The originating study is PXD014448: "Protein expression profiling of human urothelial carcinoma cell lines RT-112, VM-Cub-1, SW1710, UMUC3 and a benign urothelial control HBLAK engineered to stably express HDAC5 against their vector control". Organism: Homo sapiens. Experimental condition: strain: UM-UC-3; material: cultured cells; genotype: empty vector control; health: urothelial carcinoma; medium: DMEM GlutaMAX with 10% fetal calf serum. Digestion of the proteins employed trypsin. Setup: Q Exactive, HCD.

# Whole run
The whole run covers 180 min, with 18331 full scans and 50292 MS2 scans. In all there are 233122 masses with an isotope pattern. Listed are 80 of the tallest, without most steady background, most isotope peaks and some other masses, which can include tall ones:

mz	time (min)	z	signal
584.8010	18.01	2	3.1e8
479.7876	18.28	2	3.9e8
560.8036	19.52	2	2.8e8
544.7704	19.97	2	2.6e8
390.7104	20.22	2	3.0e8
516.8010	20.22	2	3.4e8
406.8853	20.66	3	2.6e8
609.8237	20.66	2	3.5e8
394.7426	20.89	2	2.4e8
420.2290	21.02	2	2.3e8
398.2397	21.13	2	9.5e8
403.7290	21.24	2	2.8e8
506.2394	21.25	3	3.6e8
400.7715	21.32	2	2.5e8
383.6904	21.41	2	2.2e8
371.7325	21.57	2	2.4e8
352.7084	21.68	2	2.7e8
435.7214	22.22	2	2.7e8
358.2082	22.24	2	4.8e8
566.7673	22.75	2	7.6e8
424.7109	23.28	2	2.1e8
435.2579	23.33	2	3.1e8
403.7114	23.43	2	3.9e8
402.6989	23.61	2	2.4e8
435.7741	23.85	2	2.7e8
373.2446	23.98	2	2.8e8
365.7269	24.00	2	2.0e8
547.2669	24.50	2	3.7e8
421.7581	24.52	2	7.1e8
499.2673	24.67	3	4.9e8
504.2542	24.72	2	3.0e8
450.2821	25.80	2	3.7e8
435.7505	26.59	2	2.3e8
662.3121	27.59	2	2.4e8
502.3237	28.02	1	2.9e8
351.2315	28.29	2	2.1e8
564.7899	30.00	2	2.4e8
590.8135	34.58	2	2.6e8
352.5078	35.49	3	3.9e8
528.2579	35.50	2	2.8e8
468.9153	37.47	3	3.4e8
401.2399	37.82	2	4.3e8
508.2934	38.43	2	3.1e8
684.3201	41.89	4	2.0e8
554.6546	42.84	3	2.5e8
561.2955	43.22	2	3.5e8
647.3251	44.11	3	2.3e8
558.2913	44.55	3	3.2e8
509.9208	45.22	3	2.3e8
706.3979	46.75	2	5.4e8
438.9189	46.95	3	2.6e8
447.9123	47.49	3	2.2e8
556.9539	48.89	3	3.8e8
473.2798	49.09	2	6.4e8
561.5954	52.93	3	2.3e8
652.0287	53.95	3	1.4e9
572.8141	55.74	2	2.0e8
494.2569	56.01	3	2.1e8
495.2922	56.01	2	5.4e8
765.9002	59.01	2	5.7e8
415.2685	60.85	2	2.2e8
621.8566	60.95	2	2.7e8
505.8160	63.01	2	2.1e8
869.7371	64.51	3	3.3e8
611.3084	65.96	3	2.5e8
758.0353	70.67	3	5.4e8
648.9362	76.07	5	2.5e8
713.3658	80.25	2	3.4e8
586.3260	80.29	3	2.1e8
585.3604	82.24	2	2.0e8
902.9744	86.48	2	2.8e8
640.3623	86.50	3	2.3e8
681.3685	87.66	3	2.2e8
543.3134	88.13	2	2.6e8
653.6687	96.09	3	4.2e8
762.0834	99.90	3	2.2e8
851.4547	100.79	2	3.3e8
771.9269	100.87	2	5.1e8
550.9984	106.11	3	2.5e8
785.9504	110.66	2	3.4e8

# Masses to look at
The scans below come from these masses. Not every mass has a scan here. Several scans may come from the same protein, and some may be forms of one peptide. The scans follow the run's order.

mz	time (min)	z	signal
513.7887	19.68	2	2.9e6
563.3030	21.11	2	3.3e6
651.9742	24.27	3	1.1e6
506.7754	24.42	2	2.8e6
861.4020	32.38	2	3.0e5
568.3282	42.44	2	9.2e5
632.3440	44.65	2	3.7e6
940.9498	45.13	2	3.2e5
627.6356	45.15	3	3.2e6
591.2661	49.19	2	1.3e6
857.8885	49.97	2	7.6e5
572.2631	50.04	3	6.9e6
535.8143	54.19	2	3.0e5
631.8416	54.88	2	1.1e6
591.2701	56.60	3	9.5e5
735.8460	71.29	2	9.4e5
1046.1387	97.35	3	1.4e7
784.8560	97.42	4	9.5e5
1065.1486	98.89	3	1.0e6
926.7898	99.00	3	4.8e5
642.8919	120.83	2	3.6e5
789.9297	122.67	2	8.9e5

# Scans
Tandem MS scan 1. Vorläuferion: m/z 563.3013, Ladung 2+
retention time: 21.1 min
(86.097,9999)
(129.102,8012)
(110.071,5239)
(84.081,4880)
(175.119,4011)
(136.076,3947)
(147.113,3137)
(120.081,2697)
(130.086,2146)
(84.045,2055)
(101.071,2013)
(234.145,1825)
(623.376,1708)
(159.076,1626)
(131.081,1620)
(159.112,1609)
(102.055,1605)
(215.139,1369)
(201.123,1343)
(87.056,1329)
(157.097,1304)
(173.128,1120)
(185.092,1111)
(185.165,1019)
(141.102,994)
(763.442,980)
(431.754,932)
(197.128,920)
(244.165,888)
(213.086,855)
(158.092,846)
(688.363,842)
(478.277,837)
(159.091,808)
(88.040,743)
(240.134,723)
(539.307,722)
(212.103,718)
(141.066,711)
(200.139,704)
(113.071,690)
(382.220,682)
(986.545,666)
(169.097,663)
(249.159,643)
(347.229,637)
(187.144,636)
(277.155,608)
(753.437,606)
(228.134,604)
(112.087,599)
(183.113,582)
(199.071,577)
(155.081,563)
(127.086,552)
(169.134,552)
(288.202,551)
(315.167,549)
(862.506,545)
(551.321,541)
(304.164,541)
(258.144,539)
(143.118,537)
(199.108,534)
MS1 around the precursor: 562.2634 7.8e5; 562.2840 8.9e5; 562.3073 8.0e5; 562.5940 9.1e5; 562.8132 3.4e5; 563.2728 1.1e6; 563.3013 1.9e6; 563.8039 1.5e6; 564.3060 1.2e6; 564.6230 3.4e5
Proposed peptide: not identified

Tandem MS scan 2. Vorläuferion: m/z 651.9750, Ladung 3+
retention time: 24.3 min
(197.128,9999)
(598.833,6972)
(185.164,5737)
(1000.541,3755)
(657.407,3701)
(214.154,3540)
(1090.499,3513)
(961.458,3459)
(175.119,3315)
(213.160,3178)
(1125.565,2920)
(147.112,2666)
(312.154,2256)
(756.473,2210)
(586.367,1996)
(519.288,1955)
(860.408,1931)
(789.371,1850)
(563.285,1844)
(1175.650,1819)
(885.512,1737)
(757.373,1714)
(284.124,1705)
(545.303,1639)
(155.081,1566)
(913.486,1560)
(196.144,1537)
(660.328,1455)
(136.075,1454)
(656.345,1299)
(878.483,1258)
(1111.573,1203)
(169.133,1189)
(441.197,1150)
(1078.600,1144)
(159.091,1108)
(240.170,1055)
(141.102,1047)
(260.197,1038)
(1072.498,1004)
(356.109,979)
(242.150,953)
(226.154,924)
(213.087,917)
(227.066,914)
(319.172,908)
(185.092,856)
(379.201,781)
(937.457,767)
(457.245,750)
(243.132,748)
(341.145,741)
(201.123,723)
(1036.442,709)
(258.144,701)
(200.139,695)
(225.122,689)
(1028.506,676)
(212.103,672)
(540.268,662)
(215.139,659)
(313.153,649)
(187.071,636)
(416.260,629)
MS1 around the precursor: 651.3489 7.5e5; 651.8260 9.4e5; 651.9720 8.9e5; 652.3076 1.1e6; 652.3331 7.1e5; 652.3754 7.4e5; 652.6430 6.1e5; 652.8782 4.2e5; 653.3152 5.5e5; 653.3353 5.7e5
Proposed peptide: QIGPGESC(cam)PDGVTHSISGR
Assignment confidence: 0.99
Ions assigned:
175.119 y1
214.154 a2
225.122 b2-NH3
242.150 b2
319.172 y3
379.201 y7++
457.245 y9++
519.288 y5
563.285 y11++
656.345 y6
913.486 y9
1028.506 y10
1125.565 y11

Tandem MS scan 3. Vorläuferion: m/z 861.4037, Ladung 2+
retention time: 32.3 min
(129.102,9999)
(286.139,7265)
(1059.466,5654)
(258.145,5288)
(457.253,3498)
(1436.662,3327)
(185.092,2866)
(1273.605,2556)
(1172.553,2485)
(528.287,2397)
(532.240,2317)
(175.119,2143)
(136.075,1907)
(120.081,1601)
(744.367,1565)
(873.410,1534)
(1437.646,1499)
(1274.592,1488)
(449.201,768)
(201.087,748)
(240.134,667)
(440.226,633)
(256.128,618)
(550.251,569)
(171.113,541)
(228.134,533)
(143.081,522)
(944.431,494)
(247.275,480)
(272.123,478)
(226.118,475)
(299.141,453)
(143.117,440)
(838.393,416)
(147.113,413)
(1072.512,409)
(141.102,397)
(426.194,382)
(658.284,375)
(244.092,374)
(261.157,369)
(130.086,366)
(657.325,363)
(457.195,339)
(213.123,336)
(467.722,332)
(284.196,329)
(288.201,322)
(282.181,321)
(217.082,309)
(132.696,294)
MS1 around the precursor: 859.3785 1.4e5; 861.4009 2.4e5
Proposed peptide: (cam)-VEYTLGEESEAPGQR
Assignment confidence: 0.65
Not ruled out: VE(cam)YTLGEESEAPGQR, probability 0.05; something unlisted, probability 0.30
Ions assigned, taking the likeliest candidate:
129.102 a1
136.075 imm. Y
143.117 internal LG-CO
171.113 internal LG
175.119 y1
201.087 internal EA
217.082 internal ES
226.118 internal APG
258.145 a2
286.139 b2
440.226 y4-NH3
449.201 b3
457.253 y4
528.287 y5
532.240 b4-H2O
550.251 b4
657.325 y6
744.367 y7
873.410 y8
1059.466 y10
1172.553 y11
1273.605 y12
1436.662 y13

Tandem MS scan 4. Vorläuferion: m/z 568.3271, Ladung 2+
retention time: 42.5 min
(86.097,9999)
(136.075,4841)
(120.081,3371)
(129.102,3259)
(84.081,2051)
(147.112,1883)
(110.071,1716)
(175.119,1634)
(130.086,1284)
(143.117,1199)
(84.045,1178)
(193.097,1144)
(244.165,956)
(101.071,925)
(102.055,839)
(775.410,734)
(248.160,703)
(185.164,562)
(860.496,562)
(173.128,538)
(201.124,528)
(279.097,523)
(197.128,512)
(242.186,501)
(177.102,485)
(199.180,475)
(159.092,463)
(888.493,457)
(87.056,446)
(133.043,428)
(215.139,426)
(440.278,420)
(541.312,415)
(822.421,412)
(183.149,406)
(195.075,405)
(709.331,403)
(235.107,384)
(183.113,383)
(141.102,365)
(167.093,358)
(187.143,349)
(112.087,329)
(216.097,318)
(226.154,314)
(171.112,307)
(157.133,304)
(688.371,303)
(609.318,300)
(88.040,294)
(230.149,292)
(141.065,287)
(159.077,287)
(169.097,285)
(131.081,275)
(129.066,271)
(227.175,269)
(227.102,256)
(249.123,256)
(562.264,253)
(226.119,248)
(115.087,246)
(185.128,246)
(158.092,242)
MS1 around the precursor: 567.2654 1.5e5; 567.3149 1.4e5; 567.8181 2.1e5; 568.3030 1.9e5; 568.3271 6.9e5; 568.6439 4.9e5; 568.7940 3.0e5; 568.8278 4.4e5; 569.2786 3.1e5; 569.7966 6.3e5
Proposed peptide: (cam)-IRVDFSITK
Assignment confidence: 0.65
Not ruled out: something unlisted, probability 0.35
Ions assigned:
84.081 imm. K-NH3
86.097 imm. L/I
88.040 imm. D
112.087 imm. R-NH3
120.081 imm. F
129.102 y1-H2O
130.086 y1-NH3
143.117 a1
147.112 y1
171.112 b1
230.149 y2-H2O
248.160 y2
541.312 b4
688.371 b5
775.410 b6
860.496 a7
888.493 b7

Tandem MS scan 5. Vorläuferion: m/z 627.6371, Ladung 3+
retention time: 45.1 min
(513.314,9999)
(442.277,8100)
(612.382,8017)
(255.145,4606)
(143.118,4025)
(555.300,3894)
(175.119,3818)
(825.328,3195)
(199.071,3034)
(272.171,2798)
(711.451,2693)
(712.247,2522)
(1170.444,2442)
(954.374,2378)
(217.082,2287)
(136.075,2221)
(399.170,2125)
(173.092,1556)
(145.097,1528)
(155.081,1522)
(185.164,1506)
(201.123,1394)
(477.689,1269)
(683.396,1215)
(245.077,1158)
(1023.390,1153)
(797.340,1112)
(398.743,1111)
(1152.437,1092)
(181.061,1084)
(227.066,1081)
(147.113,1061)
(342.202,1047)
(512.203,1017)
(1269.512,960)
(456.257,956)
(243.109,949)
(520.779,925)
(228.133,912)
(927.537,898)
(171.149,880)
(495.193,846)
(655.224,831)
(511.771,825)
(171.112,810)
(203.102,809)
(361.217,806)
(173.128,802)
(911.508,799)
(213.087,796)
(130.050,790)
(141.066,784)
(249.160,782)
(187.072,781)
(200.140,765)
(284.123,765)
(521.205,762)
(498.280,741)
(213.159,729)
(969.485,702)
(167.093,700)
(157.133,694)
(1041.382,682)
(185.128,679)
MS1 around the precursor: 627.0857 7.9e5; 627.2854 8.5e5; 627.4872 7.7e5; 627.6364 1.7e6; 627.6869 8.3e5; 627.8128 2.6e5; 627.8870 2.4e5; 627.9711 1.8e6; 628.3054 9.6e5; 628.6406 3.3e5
Proposed peptide: (pyro)-QDTVWDIEEVPRPEGK
Assignment confidence: 0.90
Ions assigned:
147.113 y1
167.093 y3++
199.071 a2
227.066 b2
342.202 y6++
456.257 y8++
511.771 y9-H2O++
520.779 y9++
683.396 y6
911.508 y8

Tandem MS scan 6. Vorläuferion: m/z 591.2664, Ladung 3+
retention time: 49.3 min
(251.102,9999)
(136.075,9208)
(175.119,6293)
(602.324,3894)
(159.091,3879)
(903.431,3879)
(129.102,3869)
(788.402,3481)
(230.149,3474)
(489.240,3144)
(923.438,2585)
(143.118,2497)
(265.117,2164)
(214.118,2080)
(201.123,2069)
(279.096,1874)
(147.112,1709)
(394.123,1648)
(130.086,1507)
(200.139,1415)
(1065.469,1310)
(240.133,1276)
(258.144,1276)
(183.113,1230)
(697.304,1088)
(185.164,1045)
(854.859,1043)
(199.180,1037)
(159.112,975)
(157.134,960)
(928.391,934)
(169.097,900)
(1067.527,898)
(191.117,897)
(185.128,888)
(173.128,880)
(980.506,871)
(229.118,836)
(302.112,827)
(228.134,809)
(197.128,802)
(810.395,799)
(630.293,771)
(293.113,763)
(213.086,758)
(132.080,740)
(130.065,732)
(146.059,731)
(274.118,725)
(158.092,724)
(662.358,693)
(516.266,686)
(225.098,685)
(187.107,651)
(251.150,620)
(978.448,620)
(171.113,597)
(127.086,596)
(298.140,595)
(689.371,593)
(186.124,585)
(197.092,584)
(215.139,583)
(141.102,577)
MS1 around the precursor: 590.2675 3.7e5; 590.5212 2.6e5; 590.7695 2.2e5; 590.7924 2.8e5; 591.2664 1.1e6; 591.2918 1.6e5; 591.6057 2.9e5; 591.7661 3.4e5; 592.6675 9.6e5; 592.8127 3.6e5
Proposed peptide: YEEVSVSGFEEFH(cam)R
Assignment confidence: 0.40
Not ruled out: something unlisted, probability 0.60
Ions assigned:
136.075 imm. Y
158.092 y1-NH3
175.119 y1
265.117 a2
293.113 b2
516.266 y3
978.448 y7
1065.469 y8

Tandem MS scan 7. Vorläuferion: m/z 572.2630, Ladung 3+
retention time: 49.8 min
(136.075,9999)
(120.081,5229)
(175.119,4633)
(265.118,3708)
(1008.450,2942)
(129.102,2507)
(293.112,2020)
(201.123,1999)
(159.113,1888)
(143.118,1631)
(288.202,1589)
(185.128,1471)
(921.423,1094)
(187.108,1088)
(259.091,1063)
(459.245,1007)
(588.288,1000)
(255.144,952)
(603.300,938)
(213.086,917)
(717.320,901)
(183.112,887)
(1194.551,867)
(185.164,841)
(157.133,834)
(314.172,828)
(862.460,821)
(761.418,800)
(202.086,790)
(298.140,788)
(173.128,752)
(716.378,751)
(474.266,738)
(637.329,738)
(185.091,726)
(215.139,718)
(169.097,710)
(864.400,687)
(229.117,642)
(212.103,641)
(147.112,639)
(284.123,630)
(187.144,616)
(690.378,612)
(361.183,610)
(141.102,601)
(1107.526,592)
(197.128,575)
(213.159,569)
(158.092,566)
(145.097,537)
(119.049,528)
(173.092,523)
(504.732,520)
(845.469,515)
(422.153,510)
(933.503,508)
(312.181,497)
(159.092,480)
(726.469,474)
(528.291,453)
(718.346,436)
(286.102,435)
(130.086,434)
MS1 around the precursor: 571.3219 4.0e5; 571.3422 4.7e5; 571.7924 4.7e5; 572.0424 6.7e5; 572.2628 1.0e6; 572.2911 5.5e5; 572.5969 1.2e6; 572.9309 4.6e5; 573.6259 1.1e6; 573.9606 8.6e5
Proposed peptide: YEEVSVSGFEEFHR
Assignment confidence: 0.99
Ions assigned:
120.081 imm. F
136.075 imm. Y
158.092 y1-NH3
159.113 internal VS-CO
169.097 internal VS-H2O
175.119 y1
187.108 internal VS
201.123 internal EV-CO
229.117 internal EV
259.091 internal EE
265.118 a2
293.112 b2
312.181 y2
422.153 b3
459.245 y3
504.732 y8++
588.288 y4
717.320 y5
864.400 y6
921.423 y7
1008.450 y8
1107.526 y9
1194.551 y10

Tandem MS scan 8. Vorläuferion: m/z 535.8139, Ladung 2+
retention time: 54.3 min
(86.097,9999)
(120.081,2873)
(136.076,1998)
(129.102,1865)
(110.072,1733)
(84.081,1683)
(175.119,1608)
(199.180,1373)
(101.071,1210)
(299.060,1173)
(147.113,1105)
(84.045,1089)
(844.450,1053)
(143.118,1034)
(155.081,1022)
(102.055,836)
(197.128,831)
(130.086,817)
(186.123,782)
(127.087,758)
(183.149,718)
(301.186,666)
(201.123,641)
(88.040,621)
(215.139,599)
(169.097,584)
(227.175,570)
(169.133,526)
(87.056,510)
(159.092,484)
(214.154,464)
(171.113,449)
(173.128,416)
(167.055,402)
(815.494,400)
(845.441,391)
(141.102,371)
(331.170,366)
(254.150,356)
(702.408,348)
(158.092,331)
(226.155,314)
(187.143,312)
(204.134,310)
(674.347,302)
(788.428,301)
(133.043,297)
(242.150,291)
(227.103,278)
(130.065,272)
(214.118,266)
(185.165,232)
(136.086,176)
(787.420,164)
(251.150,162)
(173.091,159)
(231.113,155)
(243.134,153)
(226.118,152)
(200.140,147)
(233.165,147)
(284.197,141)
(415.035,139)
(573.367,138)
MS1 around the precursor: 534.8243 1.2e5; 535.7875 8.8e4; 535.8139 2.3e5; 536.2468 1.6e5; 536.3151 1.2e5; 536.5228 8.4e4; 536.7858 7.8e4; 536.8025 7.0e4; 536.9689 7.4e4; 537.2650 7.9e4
Proposed peptide: LLGLEEQLR
Assignment confidence: 0.98
Ions assigned:
84.045 imm. E-H2O
86.097 imm. L/I
101.071 imm. Q
102.055 imm. E
158.092 y1-NH3
175.119 y1
199.180 a2
227.175 b2
284.197 b3
674.347 y5
844.450 y7

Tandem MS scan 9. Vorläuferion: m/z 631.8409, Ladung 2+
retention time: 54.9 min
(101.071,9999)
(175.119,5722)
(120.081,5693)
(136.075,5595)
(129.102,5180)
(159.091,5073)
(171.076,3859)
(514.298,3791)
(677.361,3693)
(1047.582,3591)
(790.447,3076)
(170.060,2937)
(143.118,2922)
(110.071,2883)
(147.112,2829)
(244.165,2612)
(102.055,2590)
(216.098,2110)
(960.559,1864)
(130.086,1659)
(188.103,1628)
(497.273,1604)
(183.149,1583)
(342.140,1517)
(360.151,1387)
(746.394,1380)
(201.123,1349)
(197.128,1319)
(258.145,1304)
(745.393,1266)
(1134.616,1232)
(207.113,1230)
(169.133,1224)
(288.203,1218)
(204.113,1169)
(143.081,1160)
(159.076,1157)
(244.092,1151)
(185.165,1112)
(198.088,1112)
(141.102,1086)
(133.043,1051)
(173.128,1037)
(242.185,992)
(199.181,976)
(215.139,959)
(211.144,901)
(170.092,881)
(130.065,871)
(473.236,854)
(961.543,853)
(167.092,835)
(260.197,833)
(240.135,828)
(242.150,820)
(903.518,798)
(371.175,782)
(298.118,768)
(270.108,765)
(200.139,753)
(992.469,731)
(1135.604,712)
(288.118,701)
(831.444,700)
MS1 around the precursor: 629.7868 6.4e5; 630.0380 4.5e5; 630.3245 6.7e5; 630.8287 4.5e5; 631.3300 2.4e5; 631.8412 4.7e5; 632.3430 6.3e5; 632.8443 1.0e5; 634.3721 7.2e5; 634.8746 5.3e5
Proposed peptide: (cam)-ASSGLLYPLER
Assignment confidence: 0.85
Not ruled out: something unlisted, probability 0.15
Ions assigned:
101.071 a1
102.055 imm. E
136.075 imm. Y
175.119 y1
188.103 a2
198.088 b2-H2O
216.098 b2
240.135 internal SGL-H2O
258.145 internal SGL
342.140 b4-H2O
360.151 b4
473.236 b5
497.273 y4-NH3
514.298 y4
677.361 y5
790.447 y6
960.559 y8
1047.582 y9
1134.616 y10

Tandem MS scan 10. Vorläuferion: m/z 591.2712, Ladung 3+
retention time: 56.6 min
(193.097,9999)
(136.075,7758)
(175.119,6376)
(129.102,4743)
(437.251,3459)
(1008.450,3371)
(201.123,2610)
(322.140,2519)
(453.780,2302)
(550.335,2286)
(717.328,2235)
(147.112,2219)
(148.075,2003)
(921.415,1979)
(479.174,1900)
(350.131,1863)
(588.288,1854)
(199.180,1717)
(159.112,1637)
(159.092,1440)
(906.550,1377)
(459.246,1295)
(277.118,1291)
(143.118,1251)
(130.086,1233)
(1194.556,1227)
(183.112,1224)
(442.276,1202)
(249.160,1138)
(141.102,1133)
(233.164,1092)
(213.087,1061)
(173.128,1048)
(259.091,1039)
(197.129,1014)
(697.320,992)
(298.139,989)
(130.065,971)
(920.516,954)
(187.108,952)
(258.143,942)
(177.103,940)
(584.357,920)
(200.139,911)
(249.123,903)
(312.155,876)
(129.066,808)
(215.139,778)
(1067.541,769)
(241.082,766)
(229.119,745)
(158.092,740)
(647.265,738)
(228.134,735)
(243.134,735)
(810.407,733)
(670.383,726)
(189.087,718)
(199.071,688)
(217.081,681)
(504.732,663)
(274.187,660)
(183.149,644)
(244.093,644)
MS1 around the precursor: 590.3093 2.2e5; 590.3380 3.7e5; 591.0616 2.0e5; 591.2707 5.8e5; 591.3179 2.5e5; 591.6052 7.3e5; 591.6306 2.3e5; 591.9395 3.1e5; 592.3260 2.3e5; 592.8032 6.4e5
Compared with scan 7, this peptide measures about 57.02 Da heavier. Recurring here: that scan's y1, y3, y4, y5, y7, y8, y8++ and y10. Moved by the same mass: that scan's b2 to 350.131, b3 to 479.174.
Proposed peptide: (cam)-YEEVSVSGFEEFHR
Assignment confidence: 0.70
Not ruled out: something unlisted, probability 0.30
Ions assigned:
136.075 imm. Y
158.092 y1-NH3
159.112 internal VS-CO
175.119 y1
187.108 internal VS
193.097 a1
201.123 internal EV-CO
229.119 internal EV
241.082 internal EE-H2O
249.123 internal FE-CO
259.091 internal EE
277.118 internal FE
322.140 a2
350.131 b2
459.246 y3
479.174 b3
504.732 y8++
588.288 y4
647.265 b5-H2O
717.328 y5
921.415 y7
1008.450 y8
1194.556 y10

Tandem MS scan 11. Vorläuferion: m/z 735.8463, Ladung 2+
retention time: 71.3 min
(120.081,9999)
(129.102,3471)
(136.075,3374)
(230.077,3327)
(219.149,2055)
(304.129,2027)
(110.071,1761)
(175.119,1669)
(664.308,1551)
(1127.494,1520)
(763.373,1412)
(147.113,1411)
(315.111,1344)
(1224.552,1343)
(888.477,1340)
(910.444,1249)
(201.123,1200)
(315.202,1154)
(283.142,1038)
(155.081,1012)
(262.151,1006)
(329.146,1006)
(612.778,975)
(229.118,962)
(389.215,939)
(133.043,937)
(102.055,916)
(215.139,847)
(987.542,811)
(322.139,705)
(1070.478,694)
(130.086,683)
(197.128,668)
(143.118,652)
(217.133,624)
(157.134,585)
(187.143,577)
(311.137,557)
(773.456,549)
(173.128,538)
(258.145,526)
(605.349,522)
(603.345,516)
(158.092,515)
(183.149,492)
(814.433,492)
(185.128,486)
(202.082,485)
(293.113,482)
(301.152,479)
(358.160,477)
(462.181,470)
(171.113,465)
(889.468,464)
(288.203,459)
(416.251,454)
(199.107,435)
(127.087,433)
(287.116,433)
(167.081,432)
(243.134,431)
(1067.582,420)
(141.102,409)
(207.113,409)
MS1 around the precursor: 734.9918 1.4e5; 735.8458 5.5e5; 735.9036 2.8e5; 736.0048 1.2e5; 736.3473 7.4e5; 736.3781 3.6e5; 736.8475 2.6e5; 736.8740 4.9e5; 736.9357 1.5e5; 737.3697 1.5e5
Proposed peptide: FVPGC(cam)FVC(cam)LESR
Assignment confidence: 0.99
Ions assigned:
102.055 imm. E
120.081 imm. F
133.043 imm. C(cam)
158.092 y1-NH3
175.119 y1
219.149 a2
262.151 y2
315.111 internal PGC(cam)
462.181 internal PGC(cam)F
612.778 y10++
664.308 y5
763.373 y6
910.444 y7
1070.478 y8
1127.494 y9
1224.552 y10

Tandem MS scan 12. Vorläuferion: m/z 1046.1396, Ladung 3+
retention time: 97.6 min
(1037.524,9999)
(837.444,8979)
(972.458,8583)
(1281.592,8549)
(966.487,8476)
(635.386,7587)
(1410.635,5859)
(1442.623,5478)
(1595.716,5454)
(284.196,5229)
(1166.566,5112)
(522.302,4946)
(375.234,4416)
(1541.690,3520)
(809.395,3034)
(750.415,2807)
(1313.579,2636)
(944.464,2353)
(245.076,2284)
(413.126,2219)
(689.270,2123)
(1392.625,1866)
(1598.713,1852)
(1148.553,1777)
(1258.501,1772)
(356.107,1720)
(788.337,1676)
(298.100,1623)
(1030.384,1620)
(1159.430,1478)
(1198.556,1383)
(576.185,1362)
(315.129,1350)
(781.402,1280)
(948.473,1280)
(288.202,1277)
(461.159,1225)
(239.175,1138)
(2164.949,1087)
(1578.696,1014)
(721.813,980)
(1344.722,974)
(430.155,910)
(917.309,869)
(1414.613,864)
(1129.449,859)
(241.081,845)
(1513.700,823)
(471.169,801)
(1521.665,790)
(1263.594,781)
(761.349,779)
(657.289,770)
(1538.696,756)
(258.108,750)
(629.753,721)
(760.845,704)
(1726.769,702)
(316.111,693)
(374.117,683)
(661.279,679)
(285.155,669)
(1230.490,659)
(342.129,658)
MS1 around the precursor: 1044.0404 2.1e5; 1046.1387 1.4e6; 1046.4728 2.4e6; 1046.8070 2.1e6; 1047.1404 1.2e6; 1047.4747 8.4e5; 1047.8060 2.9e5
Proposed peptide: ALVLDC(cam)HYPEDEVGQEDEAESDIFSIR
Assignment confidence: 0.99
Ions assigned:
245.076 internal ED
258.108 internal QE
284.196 b3
285.155 internal VGQ
288.202 y2
298.100 internal DEA-H2O
315.129 internal GQE
316.111 internal DEA
342.129 internal PED
356.107 internal EDE-H2O
374.117 internal EDE
375.234 y3
413.126 internal DC(cam)H
430.155 internal GQED
461.159 internal C(cam)HY
471.169 internal PEDE
522.302 y4
576.185 internal DC(cam)HY
635.386 y5
657.289 b11++
721.813 b12++
750.415 y6
760.845 y13-H2O++
761.349 y13-H2O++ M+1
781.402 a7
809.395 b7
837.444 y7
944.464 a8
948.473 y8-H2O
966.487 y8
972.458 b8
1037.524 y9
1148.553 y10-H2O
1166.566 y10
1198.556 b10
1281.592 y11
1313.579 b11
1392.625 y12-H2O
1410.635 y12
1442.623 b12
1513.700 a13
1521.665 y13-NH3
1538.696 y13
1541.690 b13
1578.696 y14-NH3
1595.716 y14
1598.713 b14
1726.769 b15
2164.949 y19

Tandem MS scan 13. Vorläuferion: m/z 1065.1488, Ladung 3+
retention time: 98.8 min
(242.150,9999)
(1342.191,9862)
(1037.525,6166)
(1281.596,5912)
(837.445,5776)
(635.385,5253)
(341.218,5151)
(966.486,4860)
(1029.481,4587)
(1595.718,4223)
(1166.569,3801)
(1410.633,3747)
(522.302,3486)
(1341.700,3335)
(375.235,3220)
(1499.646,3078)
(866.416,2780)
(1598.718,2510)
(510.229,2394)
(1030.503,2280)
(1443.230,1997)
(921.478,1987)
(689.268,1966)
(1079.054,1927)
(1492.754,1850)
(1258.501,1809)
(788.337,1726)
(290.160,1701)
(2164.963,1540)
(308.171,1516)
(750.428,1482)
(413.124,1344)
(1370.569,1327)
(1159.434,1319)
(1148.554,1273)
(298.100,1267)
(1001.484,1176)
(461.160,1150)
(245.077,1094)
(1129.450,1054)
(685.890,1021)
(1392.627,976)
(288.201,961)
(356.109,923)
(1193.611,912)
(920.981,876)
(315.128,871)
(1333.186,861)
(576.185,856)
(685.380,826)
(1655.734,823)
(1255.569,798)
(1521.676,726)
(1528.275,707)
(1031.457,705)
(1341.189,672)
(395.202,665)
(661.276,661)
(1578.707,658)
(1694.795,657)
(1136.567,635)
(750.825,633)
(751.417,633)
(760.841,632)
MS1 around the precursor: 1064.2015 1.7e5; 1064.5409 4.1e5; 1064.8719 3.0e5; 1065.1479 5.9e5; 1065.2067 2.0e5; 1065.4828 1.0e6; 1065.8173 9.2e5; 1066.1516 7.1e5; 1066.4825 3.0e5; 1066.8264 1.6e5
Relative to scan 12, the neutral mass is about 57.03 Da heavier. Recurring here: that scan's y7, y8, y9, y10, y11, y12, y14 and y19. Moved by the same mass: scan 12's b3 to 341.218, b7 to 866.416, b8 to 1029.481, b10 to 1255.569, b12 to 1499.646.
Proposed peptide: (cam)-ALVLDC(cam)HYPEDEVGQEDEAESDIFSIR
Assignment confidence: 0.65
Not ruled out: something unlisted, probability 0.35
Ions assigned:
242.150 b2
245.077 internal ED
288.201 y2
315.128 internal GQE
341.218 b3
375.235 y3
413.124 internal DC(cam)H
461.160 internal C(cam)HY
522.302 y4
576.185 internal DC(cam)HY
635.385 y5
760.841 y13-H2O++
837.445 y7
866.416 b7
966.486 y8
1001.484 a8
1029.481 b8
1037.525 y9
1148.554 y10-H2O
1166.569 y10
1255.569 b10
1281.596 y11
1370.569 y23++
1392.627 y12-H2O
1410.633 y12
1499.646 b12
1521.676 y13-NH3
1595.718 y14
1598.718 b13
1655.734 b14
1694.795 y15
2164.963 y19

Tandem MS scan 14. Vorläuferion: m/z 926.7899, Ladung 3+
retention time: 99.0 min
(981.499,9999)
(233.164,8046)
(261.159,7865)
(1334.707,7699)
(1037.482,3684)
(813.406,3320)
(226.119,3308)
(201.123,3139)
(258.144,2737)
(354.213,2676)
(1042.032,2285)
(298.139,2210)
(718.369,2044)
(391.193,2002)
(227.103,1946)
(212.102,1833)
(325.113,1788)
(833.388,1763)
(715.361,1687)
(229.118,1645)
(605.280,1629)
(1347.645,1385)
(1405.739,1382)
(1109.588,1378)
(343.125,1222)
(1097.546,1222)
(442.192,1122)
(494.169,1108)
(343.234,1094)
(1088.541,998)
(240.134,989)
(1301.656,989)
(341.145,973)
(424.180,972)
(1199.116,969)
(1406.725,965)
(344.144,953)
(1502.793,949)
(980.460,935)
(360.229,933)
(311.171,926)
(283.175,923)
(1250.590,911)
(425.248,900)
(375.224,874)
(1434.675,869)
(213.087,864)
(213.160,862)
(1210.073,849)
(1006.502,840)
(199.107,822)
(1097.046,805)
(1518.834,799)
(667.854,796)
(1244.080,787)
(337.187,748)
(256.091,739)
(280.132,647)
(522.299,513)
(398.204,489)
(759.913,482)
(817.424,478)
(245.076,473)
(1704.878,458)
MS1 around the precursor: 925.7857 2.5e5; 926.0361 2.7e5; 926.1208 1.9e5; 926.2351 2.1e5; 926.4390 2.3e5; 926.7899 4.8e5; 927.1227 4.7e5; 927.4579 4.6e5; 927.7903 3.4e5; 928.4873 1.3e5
Proposed peptide: FLVEDYC(cam)FADLAPQKPAPPLDTDR
Assignment confidence: 0.99
Ions assigned:
201.123 internal VE-CO
213.160 internal LV
226.119 internal PQ
229.118 internal VE
233.164 a2
245.076 internal ED
261.159 b2
344.144 internal VED
354.213 internal PQK
360.229 b3
391.193 y3
398.204 y7-H2O++
425.248 internal APQK
494.169 internal C(cam)FAD
522.299 internal PQKPA
667.854 y12++
759.913 y14++
813.406 y7
817.424 y15++
981.499 y9
1006.502 y18++
1109.588 y10
1210.073 y21++
1250.590 y22-H2O++
1334.707 y12
1405.739 y13
1518.834 y14
1704.878 y16

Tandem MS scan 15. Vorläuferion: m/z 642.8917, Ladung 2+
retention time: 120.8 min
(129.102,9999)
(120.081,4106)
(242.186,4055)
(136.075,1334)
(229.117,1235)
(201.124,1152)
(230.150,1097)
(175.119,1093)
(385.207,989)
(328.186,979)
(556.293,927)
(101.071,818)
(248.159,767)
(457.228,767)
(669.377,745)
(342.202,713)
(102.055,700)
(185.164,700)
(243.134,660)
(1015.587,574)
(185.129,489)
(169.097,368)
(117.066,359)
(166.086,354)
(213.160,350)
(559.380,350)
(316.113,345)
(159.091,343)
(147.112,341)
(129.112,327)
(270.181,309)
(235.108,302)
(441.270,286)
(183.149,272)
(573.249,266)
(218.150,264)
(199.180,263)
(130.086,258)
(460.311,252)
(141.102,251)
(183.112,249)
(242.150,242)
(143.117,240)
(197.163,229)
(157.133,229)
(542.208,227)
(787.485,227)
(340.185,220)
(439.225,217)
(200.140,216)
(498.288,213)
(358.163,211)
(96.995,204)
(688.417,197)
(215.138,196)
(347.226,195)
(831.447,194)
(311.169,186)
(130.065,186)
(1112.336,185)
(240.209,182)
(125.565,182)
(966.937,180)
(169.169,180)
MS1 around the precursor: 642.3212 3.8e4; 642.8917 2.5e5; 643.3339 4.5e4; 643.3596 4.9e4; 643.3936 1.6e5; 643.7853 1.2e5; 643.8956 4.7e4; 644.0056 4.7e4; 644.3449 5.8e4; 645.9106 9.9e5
Proposed peptide: (cam)-VLDLVEVLVTK
Assignment confidence: 0.75
Not ruled out: something unlisted, probability 0.25
Ions assigned:
102.055 imm. E
129.102 a1
130.086 y1-NH3
147.112 y1
183.112 internal VT-H2O
185.164 internal LV-CO
201.124 internal VT
213.160 internal LV
229.117 internal LD
230.150 y2-H2O
242.186 a2
248.159 y2
270.181 b2
328.186 internal DLV
342.202 internal LDL
347.226 y3
385.207 b3
441.270 internal LDLV
457.228 internal DLVE
460.311 y4
498.288 b4
559.380 y5
688.417 y6
787.485 y7
1015.587 y9

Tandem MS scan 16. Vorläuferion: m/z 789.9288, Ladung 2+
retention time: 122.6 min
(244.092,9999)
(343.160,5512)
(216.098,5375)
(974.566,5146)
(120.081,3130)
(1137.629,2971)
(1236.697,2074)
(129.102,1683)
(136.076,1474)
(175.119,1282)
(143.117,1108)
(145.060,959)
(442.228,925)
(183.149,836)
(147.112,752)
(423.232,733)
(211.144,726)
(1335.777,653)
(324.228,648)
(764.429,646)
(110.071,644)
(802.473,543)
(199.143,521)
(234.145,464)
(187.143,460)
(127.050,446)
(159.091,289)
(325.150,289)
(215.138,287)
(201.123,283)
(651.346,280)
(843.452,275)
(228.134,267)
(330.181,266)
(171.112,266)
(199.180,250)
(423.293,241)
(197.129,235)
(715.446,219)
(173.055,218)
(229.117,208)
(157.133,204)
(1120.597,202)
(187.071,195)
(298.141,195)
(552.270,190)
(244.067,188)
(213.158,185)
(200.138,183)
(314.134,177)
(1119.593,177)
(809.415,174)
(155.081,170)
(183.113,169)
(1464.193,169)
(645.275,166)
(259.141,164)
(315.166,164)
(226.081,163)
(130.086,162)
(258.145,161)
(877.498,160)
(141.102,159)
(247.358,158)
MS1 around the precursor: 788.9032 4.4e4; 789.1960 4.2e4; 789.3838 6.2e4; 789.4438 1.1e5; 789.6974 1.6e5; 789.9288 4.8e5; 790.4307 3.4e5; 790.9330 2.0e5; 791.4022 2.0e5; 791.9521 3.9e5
Proposed peptide: (cam)-DAVVYPILVEFTR
Assignment confidence: 0.85
Not ruled out: something unlisted, probability 0.15
Ions assigned:
120.081 imm. F
136.076 imm. Y
143.117 internal AV-CO
145.060 a1
171.112 internal AV
173.055 b1
175.119 y1
183.149 internal PI-CO
199.143 internal VV
201.123 internal VE-CO
211.144 internal PI
213.158 internal LV
216.098 a2
226.081 b2-H2O
229.117 internal VE
244.092 b2
259.141 y2-NH3
315.166 a3
324.228 internal PIL
325.150 b3-H2O
343.160 b3
423.232 y3
423.293 internal PILV
442.228 b4
651.346 y5
764.429 y6
974.566 y8
1120.597 y9-NH3
1137.629 y9
1236.697 y10
1335.777 y11

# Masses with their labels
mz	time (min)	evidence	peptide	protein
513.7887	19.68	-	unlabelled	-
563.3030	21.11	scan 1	unlabelled	-
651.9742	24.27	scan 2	QIGPGESC(cam)PDGVTHSISGR	CDCP1
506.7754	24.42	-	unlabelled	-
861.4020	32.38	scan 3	(cam)-VEYTLGEESEAPGQR (uncertain)	EIF4G1, if the peptide is right
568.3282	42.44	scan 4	(cam)-IRVDFSITK (uncertain)	TRA2B, if the peptide is right
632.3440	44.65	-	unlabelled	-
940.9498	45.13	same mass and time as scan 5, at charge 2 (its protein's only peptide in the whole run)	(pyro)-QDTVWDIEEVPRPEGK	TNRC6B (rests on one peptide)
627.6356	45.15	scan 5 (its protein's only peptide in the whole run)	(pyro)-QDTVWDIEEVPRPEGK	TNRC6B (rests on one peptide)
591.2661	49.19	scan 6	YEEVSVSGFEEFH(cam)R (only a guess)	TXNDC17, if the peptide is right
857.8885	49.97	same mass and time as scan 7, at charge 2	YEEVSVSGFEEFHR	TXNDC17
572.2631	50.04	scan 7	YEEVSVSGFEEFHR	TXNDC17
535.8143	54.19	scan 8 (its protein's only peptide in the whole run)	LLGLEEQLR	ITPRID2 (rests on one peptide)
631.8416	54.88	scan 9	(cam)-ASSGLLYPLER	SSRP1
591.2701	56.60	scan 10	(cam)-YEEVSVSGFEEFHR (uncertain)	TXNDC17, if the peptide is right
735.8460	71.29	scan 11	FVPGC(cam)FVC(cam)LESR	CDCP1
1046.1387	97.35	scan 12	ALVLDC(cam)HYPEDEVGQEDEAESDIFSIR	C1QBP
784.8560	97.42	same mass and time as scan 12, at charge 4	ALVLDC(cam)HYPEDEVGQEDEAESDIFSIR	C1QBP
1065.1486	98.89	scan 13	(cam)-ALVLDC(cam)HYPEDEVGQEDEAESDIFSIR (uncertain)	C1QBP, if the peptide is right
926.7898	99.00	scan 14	FLVEDYC(cam)FADLAPQKPAPPLDTDR	POLD2
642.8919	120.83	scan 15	(cam)-VLDLVEVLVTK (uncertain)	MYBBP1A, if the peptide is right
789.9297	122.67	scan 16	(cam)-DAVVYPILVEFTR	HYOU1

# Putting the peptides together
- Scans 2 and 11: 2 peptides of CUB domain-containing protein 1 (CDCP1, Q9H5V8). These scans cover residues 148-166 and 370-381 of its 836 residues.